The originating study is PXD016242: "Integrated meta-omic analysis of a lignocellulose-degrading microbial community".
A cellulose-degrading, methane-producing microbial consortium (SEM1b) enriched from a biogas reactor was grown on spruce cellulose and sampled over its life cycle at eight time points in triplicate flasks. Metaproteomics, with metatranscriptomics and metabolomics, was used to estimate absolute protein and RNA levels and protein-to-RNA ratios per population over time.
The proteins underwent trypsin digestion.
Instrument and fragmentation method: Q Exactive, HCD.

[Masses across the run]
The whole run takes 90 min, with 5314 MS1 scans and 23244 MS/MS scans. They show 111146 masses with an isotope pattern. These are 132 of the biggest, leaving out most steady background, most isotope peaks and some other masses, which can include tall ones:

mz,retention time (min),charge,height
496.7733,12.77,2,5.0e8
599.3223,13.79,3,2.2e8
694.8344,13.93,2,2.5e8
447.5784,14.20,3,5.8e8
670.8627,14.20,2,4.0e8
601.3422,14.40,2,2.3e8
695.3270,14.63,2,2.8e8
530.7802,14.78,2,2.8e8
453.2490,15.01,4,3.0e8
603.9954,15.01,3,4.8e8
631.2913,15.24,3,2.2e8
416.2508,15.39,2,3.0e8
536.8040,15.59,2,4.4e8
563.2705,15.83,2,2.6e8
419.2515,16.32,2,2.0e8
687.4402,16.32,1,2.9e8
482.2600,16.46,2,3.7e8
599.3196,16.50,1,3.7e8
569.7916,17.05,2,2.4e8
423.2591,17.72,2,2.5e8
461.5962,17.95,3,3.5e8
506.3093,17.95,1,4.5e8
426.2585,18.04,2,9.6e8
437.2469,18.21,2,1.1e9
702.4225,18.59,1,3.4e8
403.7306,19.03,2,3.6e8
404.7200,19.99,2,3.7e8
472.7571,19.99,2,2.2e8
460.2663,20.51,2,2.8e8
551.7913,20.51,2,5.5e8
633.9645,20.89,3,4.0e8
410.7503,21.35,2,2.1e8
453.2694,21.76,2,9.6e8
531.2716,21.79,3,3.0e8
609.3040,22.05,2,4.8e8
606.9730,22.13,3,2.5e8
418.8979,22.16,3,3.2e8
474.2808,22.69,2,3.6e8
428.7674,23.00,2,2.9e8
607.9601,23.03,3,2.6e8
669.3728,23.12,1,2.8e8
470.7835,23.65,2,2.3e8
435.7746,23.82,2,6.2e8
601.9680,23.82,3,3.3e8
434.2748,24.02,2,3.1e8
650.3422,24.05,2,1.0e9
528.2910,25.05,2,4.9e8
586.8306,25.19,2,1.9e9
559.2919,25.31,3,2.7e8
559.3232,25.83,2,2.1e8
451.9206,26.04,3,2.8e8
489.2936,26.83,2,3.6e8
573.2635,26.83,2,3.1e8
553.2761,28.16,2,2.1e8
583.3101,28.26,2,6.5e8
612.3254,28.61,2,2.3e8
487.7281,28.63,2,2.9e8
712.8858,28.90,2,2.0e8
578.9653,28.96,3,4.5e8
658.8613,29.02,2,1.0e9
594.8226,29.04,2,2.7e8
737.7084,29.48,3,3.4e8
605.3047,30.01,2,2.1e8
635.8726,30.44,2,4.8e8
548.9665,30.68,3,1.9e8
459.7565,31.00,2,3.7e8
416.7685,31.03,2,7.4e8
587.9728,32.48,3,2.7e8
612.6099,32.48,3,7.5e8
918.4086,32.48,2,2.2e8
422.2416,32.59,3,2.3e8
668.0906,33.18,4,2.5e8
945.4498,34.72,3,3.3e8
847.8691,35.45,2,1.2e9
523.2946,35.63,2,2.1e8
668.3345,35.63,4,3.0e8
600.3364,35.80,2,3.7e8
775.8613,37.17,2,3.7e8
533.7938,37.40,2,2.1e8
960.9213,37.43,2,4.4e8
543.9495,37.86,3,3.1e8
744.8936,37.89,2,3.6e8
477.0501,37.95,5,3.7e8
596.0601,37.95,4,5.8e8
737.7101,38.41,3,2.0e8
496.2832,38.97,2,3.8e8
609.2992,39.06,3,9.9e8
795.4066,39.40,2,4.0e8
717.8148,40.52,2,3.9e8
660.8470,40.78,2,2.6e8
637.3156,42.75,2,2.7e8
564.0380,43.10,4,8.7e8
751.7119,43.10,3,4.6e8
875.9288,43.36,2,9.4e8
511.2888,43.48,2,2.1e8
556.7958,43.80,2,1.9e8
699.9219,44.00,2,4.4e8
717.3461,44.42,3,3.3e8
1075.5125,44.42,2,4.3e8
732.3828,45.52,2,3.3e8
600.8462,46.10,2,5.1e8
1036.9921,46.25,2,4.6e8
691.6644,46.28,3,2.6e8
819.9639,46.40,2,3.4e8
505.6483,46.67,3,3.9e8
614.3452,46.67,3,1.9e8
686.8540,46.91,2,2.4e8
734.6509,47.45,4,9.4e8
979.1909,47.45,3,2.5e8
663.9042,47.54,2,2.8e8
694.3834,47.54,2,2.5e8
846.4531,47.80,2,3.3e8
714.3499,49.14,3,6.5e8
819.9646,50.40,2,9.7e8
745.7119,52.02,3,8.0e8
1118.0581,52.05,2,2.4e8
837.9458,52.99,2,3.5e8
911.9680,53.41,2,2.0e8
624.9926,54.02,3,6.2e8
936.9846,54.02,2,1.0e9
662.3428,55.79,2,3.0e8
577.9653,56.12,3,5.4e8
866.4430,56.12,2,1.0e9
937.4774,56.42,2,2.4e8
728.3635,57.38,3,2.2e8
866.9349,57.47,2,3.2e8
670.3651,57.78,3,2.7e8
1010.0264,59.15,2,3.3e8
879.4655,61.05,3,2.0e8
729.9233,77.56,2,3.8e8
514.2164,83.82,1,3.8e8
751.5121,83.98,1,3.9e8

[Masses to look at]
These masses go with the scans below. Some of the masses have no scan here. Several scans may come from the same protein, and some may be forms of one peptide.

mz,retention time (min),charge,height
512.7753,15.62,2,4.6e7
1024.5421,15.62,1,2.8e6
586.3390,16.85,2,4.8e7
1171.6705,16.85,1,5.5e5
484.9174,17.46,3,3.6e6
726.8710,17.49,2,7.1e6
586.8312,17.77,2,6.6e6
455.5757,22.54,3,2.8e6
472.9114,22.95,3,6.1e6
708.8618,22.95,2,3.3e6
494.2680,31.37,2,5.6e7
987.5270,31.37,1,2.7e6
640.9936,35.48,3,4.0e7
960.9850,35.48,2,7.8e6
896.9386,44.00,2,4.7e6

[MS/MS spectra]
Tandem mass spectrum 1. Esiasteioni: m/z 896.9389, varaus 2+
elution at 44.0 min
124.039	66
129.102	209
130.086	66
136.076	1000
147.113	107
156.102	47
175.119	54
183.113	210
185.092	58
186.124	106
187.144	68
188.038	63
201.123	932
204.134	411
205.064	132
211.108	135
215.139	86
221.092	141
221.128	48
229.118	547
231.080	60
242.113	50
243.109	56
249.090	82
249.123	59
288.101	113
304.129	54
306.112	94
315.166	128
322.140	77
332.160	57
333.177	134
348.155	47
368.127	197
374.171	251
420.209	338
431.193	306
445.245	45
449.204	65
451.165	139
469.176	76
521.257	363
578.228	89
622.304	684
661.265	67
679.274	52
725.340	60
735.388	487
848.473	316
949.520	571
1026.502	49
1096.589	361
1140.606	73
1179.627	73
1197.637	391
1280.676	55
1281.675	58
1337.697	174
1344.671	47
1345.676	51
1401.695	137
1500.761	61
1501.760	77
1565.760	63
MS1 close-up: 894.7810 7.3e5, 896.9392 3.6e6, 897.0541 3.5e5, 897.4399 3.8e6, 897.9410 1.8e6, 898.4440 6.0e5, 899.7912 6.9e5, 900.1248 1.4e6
Assignment: EVYGM(+15.99)TFTLLTTSEGK
Probability: 99%
Not ruled out: -
Protein: Tyrosine--tRNA ligase (tyrS, A3DDC9, Acetivibrio thermocellus)
Fragment annotation:
147.113 y1+
204.134 y2+
333.177 y3+
420.209 y4+
521.257 y5+
622.304 y6+
735.388 y7+
848.473 y8+
949.520 y9+
1096.589 y10+
1197.637 y11+
1344.671 y12+
1401.695 y13+
229.118 b2+
449.204 b4+
129.102 y1-H2O+
130.086 y1-NH3+
186.124 y2-H2O+
315.166 y3-H2O+
1179.627 y11-H2O+
1280.676 y12-CH4SO+
1337.697 y13-CH4SO+
1500.761 y14-CH4SO+
211.108 b2-H2O+
374.171 b3-H2O+
431.193 b4-H2O+
578.228 b5-H2O+
679.274 b6-H2O+
201.123 a2+
187.144 int. TL-CO
205.064 int. GM(+15.99)
215.139 int. TL
221.092 int. YG
221.128 int. TF-CO
231.080 int. M(+15.99)T-H2O
249.090 int. M(+15.99)T
249.123 int. TF
288.101 int. GM(+15.99)T-H2O
306.112 int. GM(+15.99)T
368.127 int. YGM(+15.99)
469.176 int. YGM(+15.99)T
136.076 Y immonium
1281.675 y12-CH4SO+ M+1
1345.676 y12+ M+1
1501.760 y14-CH4SO+ M+1

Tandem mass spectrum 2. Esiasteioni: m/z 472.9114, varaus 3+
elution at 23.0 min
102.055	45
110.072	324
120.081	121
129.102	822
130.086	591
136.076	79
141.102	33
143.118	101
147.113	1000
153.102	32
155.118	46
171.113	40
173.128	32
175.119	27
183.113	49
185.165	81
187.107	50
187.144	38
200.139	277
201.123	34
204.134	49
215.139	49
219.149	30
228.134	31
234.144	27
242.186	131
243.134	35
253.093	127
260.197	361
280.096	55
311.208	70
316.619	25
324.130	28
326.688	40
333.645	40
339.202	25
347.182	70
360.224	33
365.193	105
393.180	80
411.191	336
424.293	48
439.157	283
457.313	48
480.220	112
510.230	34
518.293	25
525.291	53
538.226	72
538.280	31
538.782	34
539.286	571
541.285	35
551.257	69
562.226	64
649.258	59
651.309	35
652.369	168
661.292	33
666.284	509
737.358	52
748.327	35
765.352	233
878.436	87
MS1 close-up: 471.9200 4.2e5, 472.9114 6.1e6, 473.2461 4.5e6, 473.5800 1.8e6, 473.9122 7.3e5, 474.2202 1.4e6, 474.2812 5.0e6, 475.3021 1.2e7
Assignment: NIHDADVIKC(+47.98)LK
Probability: 90%
Not ruled out: -
Protein: Tyrosine--tRNA ligase (tyrS, A3DDC9, Acetivibrio thermocellus)
Fragment annotation:
147.113 y1+
260.197 y2+
411.191 y3+
539.286 y4+
652.369 y5+
326.688 y5++
228.134 b2+
365.193 b3+
480.220 b4+
551.257 b5+
666.284 b6+
333.645 b6++
765.352 b7+
878.436 b8+
129.102 y1-H2O+
130.086 y1-NH3+
242.186 y2-H2O+
393.180 y3-H2O+
347.182 b3-H2O+
649.258 b6-NH3+
748.327 b7-NH3+
200.139 a2+
737.358 a7+
253.093 int. HD
280.096 int. KC(+47.98)
324.130 int. HDA
439.157 int. HDAD
110.072 H immonium

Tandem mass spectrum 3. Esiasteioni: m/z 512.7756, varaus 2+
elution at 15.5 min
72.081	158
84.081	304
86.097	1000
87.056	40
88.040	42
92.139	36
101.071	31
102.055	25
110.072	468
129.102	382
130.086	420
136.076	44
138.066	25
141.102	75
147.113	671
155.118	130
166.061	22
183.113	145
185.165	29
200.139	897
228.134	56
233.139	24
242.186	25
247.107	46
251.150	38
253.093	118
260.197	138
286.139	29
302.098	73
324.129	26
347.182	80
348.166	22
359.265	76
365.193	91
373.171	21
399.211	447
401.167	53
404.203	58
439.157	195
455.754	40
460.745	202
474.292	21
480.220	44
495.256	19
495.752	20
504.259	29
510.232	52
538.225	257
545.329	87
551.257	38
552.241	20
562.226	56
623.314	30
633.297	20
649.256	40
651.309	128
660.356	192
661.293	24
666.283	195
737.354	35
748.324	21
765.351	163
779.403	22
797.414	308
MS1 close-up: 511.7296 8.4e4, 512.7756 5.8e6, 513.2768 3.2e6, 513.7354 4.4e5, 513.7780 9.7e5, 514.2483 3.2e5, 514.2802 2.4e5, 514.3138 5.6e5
Relative to scan 2, the neutral mass is about 392.18 Da lighter. The peaks in common include that scan's b2+, b3+, b4+, b5+, b6+, b7+, y1+ and y2+.
Assignment: NIHDADVIK
Probability: 99%
Not ruled out: -
Protein: Tyrosine--tRNA ligase (tyrS, A3DDC9, Acetivibrio thermocellus)
Fragment annotation:
147.113 y1+
260.197 y2+
359.265 y3+
474.292 y4+
545.329 y5+
660.356 y6+
797.414 y7+
399.211 y7++
455.754 y8++
228.134 b2+
365.193 b3+
480.220 b4+
551.257 b5+
666.283 b6+
765.351 b7+
129.102 y1-H2O+
130.086 y1-NH3+
242.186 y2-H2O+
779.403 y7-H2O+
347.182 b3-H2O+
348.166 b3-NH3+
649.256 b6-NH3+
748.324 b7-NH3+
87.056 a1+
200.139 a2+
737.354 a7+
504.259 p-NH3++
251.150 int. IH
253.093 int. HD
286.139 int. ADV
302.098 int. DAD
324.129 int. HDA
401.167 int. DADV
439.157 int. HDAD
72.081 V immonium
84.081 K-NH3 immonium
86.097 L/I immonium
88.040 D immonium
110.072 H immonium

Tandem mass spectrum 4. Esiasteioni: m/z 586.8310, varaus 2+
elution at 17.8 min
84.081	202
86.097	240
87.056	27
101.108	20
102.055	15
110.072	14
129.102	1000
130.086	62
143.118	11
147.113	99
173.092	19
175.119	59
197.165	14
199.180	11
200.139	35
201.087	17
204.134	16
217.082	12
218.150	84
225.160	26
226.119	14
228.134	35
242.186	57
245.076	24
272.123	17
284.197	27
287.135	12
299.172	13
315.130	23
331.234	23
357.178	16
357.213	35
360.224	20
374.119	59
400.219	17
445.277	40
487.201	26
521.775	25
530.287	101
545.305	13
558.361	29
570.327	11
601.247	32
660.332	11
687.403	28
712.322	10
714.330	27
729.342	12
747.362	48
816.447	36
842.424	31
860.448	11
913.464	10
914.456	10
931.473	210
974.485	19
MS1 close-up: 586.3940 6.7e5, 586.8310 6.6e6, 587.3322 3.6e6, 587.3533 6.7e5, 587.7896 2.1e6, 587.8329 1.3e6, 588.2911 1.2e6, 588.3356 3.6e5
Assignment: LKDQ(+0.98)EINIAK
Probability: 99%
Not ruled out: -
Protein: Tyrosine--tRNA ligase (tyrS, A3DDC9, Acetivibrio thermocellus)
Fragment annotation:
147.113 y1+
218.150 y2+
331.234 y3+
445.277 y4+
558.361 y5+
687.403 y6+
816.447 y7+
931.473 y8+
530.287 y9++
242.186 b2+
357.213 b3+
842.424 b7+
129.102 y1-H2O+
130.086 y1-NH3+
200.139 y2-H2O+
913.464 y8-H2O+
521.775 y9-NH3++
225.160 b2-NH3+
299.172 int. NIA
357.178 int. EIN
374.119 int. DQ(+0.98)E
487.201 int. DQ(+0.98)EI
84.081 K-NH3 immonium
86.097 L/I immonium
87.056 N immonium
101.108 K immonium
102.055 E immonium

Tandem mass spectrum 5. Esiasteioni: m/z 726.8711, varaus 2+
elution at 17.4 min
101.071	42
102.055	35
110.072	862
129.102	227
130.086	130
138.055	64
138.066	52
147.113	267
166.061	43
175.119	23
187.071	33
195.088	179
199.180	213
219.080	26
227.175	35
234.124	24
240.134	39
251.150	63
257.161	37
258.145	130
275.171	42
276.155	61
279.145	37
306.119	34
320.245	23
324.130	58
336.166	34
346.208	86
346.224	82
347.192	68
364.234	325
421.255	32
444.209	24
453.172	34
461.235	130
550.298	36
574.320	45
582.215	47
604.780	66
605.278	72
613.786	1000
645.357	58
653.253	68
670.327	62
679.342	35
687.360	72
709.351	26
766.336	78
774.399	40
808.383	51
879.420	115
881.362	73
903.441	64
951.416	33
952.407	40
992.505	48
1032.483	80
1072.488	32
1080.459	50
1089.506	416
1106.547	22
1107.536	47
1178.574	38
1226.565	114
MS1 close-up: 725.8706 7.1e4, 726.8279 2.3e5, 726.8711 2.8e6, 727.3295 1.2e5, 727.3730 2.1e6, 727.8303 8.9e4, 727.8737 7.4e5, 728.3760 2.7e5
Assignment: LIHGEEEALN(+0.98)AQK
Probability: 80%
Not ruled out: LIHGEEEALNAQ(+0.98)K, 10%
The fragments leave the site open.
Protein: Tyrosine--tRNA ligase (tyrS, A3DDC9, Acetivibrio thermocellus)
Fragment annotation (best match):
147.113 y1+
275.171 y2+
346.208 y3+
461.235 y4+
574.320 y5+
645.357 y6+
774.399 y7+
903.441 y8+
1032.483 y9+
1089.506 y10+
1226.565 y11+
613.786 y11++
670.327 y12++
227.175 b2+
364.234 b3+
421.255 b4+
550.298 b5+
679.342 b6+
808.383 b7+
879.420 b8+
992.505 b9+
1107.536 b10+
1178.574 b11+
129.102 y1-H2O+
130.086 y1-NH3+
257.161 y2-H2O+
258.145 y2-NH3+
444.209 y4-NH3+
1072.488 y10-NH3+
604.780 y11-H2O++
605.278 y11-NH3++
346.224 b3-H2O+
199.180 a2+
187.071 int. GE
195.088 int. HG
251.150 int. IH
306.119 int. HGE-H2O
324.130 int. HGE
453.172 int. HGEE
101.071 Q immonium
102.055 E immonium
110.072 H immonium

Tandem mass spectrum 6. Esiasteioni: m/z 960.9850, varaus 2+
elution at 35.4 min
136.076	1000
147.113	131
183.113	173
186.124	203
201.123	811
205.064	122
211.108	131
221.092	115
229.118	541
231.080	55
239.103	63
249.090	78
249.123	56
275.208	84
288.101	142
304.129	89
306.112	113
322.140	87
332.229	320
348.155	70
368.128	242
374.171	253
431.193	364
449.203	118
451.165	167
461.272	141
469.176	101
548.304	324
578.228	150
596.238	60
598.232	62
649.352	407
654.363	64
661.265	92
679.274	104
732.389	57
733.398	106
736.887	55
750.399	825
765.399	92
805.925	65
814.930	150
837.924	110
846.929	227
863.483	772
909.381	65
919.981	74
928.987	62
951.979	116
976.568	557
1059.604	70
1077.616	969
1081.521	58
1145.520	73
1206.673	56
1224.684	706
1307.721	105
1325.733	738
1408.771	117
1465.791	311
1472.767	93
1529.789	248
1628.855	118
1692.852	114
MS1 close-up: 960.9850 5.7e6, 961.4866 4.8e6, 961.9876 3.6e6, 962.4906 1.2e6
Against scan 1, the neutral mass is about 128.09 Da heavier. Recurring here: that scan's b2+, b4+ and y1+. Moved by the same mass: scan 1's y2+ to 332.229 (y3+ here), y3+ to 461.272 (y4+ here), y4+ to 548.304 (y5+ here), y5+ to 649.352 (y6+ here), y6+ to 750.399 (y7+ here).
Assignment: EVYGM(+15.99)TFTLLTTSEGKK
Probability: 99%
Not ruled out: -
Protein: Tyrosine--tRNA ligase (tyrS, A3DDC9, Acetivibrio thermocellus)
Fragment annotation:
147.113 y1+
275.208 y2+
332.229 y3+
461.272 y4+
548.304 y5+
649.352 y6+
750.399 y7+
863.483 y8+
976.568 y9+
1077.616 y10+
1224.684 y11+
1325.733 y12+
1472.767 y13+
736.887 y13++
1529.789 y14+
765.399 y14++
1692.852 y15+
846.929 y15++
229.118 b2+
449.203 b4+
596.238 b5+
732.389 y7-H2O+
1059.604 y10-H2O+
1206.673 y11-H2O+
1307.721 y12-H2O+
654.363 y12-H2O++
1408.771 y13-CH4SO+
1465.791 y14-CH4SO+
733.398 y14-CH4SO++
1628.855 y15-CH4SO+
814.930 y15-CH4SO++
837.924 y15-H2O++
211.108 b2-H2O+
374.171 b3-H2O+
431.193 b4-H2O+
578.228 b5-H2O+
679.274 b6-H2O+
201.123 a2+
928.987 p-CH4SO++
951.979 p-H2O++
186.124 int. GK
205.064 int. GM(+15.99)
221.092 int. YG
231.080 int. M(+15.99)T-H2O
249.090 int. M(+15.99)T
249.123 int. TF
288.101 int. GM(+15.99)T-H2O
306.112 int. GM(+15.99)T
368.128 int. YGM(+15.99)
469.176 int. YGM(+15.99)T
136.076 Y immonium

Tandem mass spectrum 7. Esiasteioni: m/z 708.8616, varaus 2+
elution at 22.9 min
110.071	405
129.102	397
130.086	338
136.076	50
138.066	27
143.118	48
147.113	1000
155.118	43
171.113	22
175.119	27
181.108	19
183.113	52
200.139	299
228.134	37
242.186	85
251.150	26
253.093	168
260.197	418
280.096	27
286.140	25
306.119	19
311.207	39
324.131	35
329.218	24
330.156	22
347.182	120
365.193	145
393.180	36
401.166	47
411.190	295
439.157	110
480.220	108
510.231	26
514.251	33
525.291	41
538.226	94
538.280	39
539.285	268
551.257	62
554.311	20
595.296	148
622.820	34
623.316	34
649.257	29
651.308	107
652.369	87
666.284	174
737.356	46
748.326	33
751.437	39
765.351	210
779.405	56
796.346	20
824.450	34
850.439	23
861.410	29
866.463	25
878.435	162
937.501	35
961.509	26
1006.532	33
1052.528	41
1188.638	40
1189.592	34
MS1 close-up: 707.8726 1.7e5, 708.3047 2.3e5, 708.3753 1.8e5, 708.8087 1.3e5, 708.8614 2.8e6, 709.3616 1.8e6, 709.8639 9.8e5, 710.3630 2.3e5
Same neutral mass as scan 2, in a different charge state and at about the same time. Shared peaks include scan 2's b6+, b7+, b8+, y1+, y2+, y3+, y4+ and y5+.
Assignment: NIHDADVIKC(+47.98)LK
Probability: 90%
Not ruled out: -
Protein: Tyrosine--tRNA ligase (tyrS, A3DDC9, Acetivibrio thermocellus)
Fragment annotation:
147.113 y1+
260.197 y2+
411.190 y3+
539.285 y4+
652.369 y5+
751.437 y6+
866.463 y7+
937.501 y8+
1052.528 y9+
1189.592 y10+
595.296 y10++
228.134 b2+
365.193 b3+
480.220 b4+
551.257 b5+
666.284 b6+
765.351 b7+
878.435 b8+
1006.532 b9+
129.102 y1-H2O+
130.086 y1-NH3+
242.186 y2-H2O+
393.180 y3-H2O+
347.182 b3-H2O+
649.257 b6-NH3+
748.326 b7-NH3+
861.410 b8-NH3+
200.139 a2+
737.356 a7+
850.439 a8+
251.150 int. IH
253.093 int. HD
280.096 int. KC(+47.98)
286.140 int. ADV
324.131 int. HDA
401.166 int. DADV
439.157 int. HDAD
110.071 H immonium

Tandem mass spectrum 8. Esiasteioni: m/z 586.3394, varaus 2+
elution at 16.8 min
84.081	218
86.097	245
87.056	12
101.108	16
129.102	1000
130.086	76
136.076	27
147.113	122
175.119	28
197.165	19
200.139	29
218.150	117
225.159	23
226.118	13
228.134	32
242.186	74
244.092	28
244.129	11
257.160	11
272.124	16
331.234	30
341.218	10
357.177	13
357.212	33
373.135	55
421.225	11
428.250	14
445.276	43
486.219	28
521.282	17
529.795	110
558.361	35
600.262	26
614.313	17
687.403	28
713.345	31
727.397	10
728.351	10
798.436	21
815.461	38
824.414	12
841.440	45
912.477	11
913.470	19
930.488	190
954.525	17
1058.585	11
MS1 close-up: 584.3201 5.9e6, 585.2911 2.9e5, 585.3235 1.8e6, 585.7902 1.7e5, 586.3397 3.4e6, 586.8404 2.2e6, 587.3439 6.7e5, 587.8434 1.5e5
Relative to scan 4, the neutral mass is about 0.98 Da lighter. The peaks in common include scan 4's b2+, b3+, y1+, y2+, y3+, y4+, y5+ and y6+. Shifted by that mass, divided by the ion's charge: that scan's b7+ to 841.440, y7+ to 815.461, y8+ to 930.488, y9++ to 529.795.
Assignment: LKDQEINIAK
Probability: 99%
Not ruled out: -
Protein: Tyrosine--tRNA ligase (tyrS, A3DDC9, Acetivibrio thermocellus)
Fragment annotation:
147.113 y1+
218.150 y2+
331.234 y3+
445.276 y4+
558.361 y5+
687.403 y6+
815.461 y7+
930.488 y8+
1058.585 y9+
529.795 y9++
242.186 b2+
357.212 b3+
614.313 b5+
727.397 b6+
841.440 b7+
421.225 b7++
954.525 b8+
129.102 y1-H2O+
130.086 y1-NH3+
200.139 y2-H2O+
428.250 y4-NH3+
798.436 y7-NH3+
912.477 y8-H2O+
913.470 y8-NH3+
521.282 y9-NH3++
225.159 b2-NH3+
824.414 b7-NH3+
228.134 int. IN
244.092 int. DQ
244.129 int. KD
341.218 int. INI
357.177 int. EIN
373.135 int. DQE
486.219 int. DQEI
84.081 K-NH3 immonium
86.097 L/I immonium
87.056 N immonium
101.108 K immonium

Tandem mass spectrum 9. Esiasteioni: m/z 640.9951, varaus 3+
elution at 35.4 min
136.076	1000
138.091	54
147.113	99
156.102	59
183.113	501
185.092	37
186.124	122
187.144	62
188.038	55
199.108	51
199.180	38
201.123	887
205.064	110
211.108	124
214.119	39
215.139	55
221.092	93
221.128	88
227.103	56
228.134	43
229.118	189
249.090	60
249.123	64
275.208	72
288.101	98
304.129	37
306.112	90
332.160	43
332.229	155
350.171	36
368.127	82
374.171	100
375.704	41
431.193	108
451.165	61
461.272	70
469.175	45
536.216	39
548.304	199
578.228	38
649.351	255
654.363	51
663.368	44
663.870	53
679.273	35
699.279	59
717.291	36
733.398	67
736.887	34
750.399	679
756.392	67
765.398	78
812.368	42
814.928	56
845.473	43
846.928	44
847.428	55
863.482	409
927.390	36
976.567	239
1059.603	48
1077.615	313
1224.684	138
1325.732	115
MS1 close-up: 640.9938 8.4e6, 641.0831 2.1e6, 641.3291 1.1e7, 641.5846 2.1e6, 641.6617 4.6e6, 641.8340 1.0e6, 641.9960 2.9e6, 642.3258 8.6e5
The same neutral mass as scan 6, in a different charge state and at about the same time. Shared peaks include that scan's y8+, y9+, y10+, y11+, y12+, y13++, y14++ and y15++.
Assignment: EVYGM(+15.99)TFTLLTTSEGKK
Probability: 99%
Not ruled out: -
Protein: Tyrosine--tRNA ligase (tyrS, A3DDC9, Acetivibrio thermocellus)
Fragment annotation:
147.113 y1+
275.208 y2+
332.229 y3+
461.272 y4+
548.304 y5+
649.351 y6+
750.399 y7+
375.704 y7++
863.482 y8+
976.567 y9+
1077.615 y10+
1224.684 y11+
1325.732 y12+
663.368 y12++
736.887 y13++
765.398 y14++
846.928 y15++
229.118 b2+
845.473 y8-H2O+
1059.603 y10-H2O+
654.363 y12-H2O++
733.398 y14-CH4SO++
756.392 y14-H2O++
814.928 y15-CH4SO++
211.108 b2-H2O+
374.171 b3-H2O+
431.193 b4-H2O+
578.228 b5-H2O+
679.273 b6-H2O+
927.390 b8-H2O+
201.123 a2+
186.124 int. GK
187.144 int. TL-CO
205.064 int. GM(+15.99)
215.139 int. TL
221.092 int. YG
221.128 int. TF-CO
249.090 int. M(+15.99)T
249.123 int. TF
288.101 int. GM(+15.99)T-H2O
306.112 int. GM(+15.99)T
332.160 int. TFT-H2O
350.171 int. TFT
368.127 int. YGM(+15.99)
469.175 int. YGM(+15.99)T
136.076 Y immonium
663.870 y12++ M+1
847.428 y15++ M+1

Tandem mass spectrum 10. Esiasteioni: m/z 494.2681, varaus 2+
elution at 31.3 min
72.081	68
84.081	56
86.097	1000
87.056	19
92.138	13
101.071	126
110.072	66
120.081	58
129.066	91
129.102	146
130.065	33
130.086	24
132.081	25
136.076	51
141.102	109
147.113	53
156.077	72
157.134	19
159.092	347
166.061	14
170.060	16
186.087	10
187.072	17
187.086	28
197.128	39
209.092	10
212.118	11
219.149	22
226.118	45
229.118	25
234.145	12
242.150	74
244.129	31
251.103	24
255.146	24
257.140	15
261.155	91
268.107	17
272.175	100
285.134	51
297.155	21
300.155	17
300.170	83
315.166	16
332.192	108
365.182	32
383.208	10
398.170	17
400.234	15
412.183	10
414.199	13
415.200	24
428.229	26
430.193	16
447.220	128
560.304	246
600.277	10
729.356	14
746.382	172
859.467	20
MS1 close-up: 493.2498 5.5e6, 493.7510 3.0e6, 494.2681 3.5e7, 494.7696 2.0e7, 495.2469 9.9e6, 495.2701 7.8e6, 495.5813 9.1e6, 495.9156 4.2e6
Assignment: GALWLDANK
Probability: 99%
Not ruled out: -
Protein: Tyrosine--tRNA ligase (tyrS, A3DDC9, Acetivibrio thermocellus)
Fragment annotation:
147.113 y1+
261.155 y2+
332.192 y3+
447.220 y4+
560.304 y5+
746.382 y6+
859.467 y7+
129.066 b2+
242.150 b3+
428.229 b4+
129.102 y1-H2O+
130.086 y1-NH3+
244.129 y2-NH3+
315.166 y3-NH3+
430.193 y4-NH3+
729.356 y6-NH3+
365.182 y6-NH3++
101.071 a2+
400.234 a4+
186.087 int. AN
187.072 int. DA
229.118 int. LD
272.175 int. LW-CO
300.155 int. LDA
300.170 int. LW
414.199 int. LDAN
415.200 int. WLD
84.081 K-NH3 immonium
86.097 L/I immonium
87.056 N immonium
159.092 W immonium

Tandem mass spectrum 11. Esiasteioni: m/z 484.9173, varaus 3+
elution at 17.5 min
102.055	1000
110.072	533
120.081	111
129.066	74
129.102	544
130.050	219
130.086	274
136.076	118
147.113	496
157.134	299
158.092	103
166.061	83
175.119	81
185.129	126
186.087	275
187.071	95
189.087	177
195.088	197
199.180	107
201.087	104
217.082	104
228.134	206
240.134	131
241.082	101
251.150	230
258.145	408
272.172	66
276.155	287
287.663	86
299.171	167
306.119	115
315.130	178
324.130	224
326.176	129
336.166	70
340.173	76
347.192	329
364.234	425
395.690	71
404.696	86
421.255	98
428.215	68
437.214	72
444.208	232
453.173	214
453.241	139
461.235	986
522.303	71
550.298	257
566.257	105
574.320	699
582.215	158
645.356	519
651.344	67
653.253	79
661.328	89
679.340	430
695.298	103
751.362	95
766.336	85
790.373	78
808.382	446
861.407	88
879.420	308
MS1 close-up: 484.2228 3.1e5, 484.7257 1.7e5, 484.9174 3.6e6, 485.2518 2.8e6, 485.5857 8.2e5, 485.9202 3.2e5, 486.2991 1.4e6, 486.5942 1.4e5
Assignment: LIHGEEEALNAQ(+0.98)K
Probability: 99%
Not ruled out: -
Protein: Tyrosine--tRNA ligase (tyrS, A3DDC9, Acetivibrio thermocellus)
Fragment annotation:
147.113 y1+
276.155 y2+
347.192 y3+
461.235 y4+
574.320 y5+
287.663 y5++
645.356 y6+
364.234 b3+
421.255 b4+
550.298 b5+
679.340 b6+
340.173 b6++
808.382 b7+
404.696 b7++
879.420 b8+
129.102 y1-H2O+
130.086 y1-NH3+
258.145 y2-H2O+
444.208 y4-NH3+
661.328 b6-H2O+
790.373 b7-H2O+
395.690 b7-H2O++
861.407 b8-H2O+
199.180 a2+
522.303 a5+
651.344 a6+
157.134 int. AL-CO
158.092 int. NA-CO
185.129 int. AL
186.087 int. NA
187.071 int. GE
195.088 int. HG
201.087 int. EA
228.134 int. LN
251.150 int. IH
299.171 int. ALN
306.119 int. HGE-H2O
315.130 int. NAQ(+0.98)
324.130 int. HGE
428.215 int. EALN
437.214 int. IHGE
453.173 int. HGEE
102.055 E immonium
110.072 H immonium

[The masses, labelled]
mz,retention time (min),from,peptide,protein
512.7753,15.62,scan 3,NIHDADVIK,tyrS
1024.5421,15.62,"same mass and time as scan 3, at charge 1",NIHDADVIK,tyrS
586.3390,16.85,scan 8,LKDQEINIAK,tyrS
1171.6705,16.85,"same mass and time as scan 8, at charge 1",LKDQEINIAK,tyrS
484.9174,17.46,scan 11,LIHGEEEALNAQ(+0.98)K,tyrS
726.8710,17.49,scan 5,LIHGEEEALN(+0.98)AQK (site uncertain),tyrS
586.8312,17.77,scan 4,LKDQ(+0.98)EINIAK,tyrS
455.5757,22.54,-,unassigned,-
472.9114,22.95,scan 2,NIHDADVIKC(+47.98)LK,tyrS
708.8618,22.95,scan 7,NIHDADVIKC(+47.98)LK,tyrS
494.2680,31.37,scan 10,GALWLDANK,tyrS
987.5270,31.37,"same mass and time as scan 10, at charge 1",GALWLDANK,tyrS
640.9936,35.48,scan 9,EVYGM(+15.99)TFTLLTTSEGKK,tyrS
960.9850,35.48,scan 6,EVYGM(+15.99)TFTLLTTSEGKK,tyrS
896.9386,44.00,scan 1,EVYGM(+15.99)TFTLLTTSEGK,tyrS

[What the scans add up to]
- Scans 1, 2, 3, 4, 5, 6, 7, 8, 9, 10 and 11: 7 peptides of Tyrosine--tRNA ligase (tyrS, A3DDC9, Acetivibrio thermocellus). These scans cover residues 212-228, 235-243, 255-266, 282-291 and 301-313 of its 408 residues.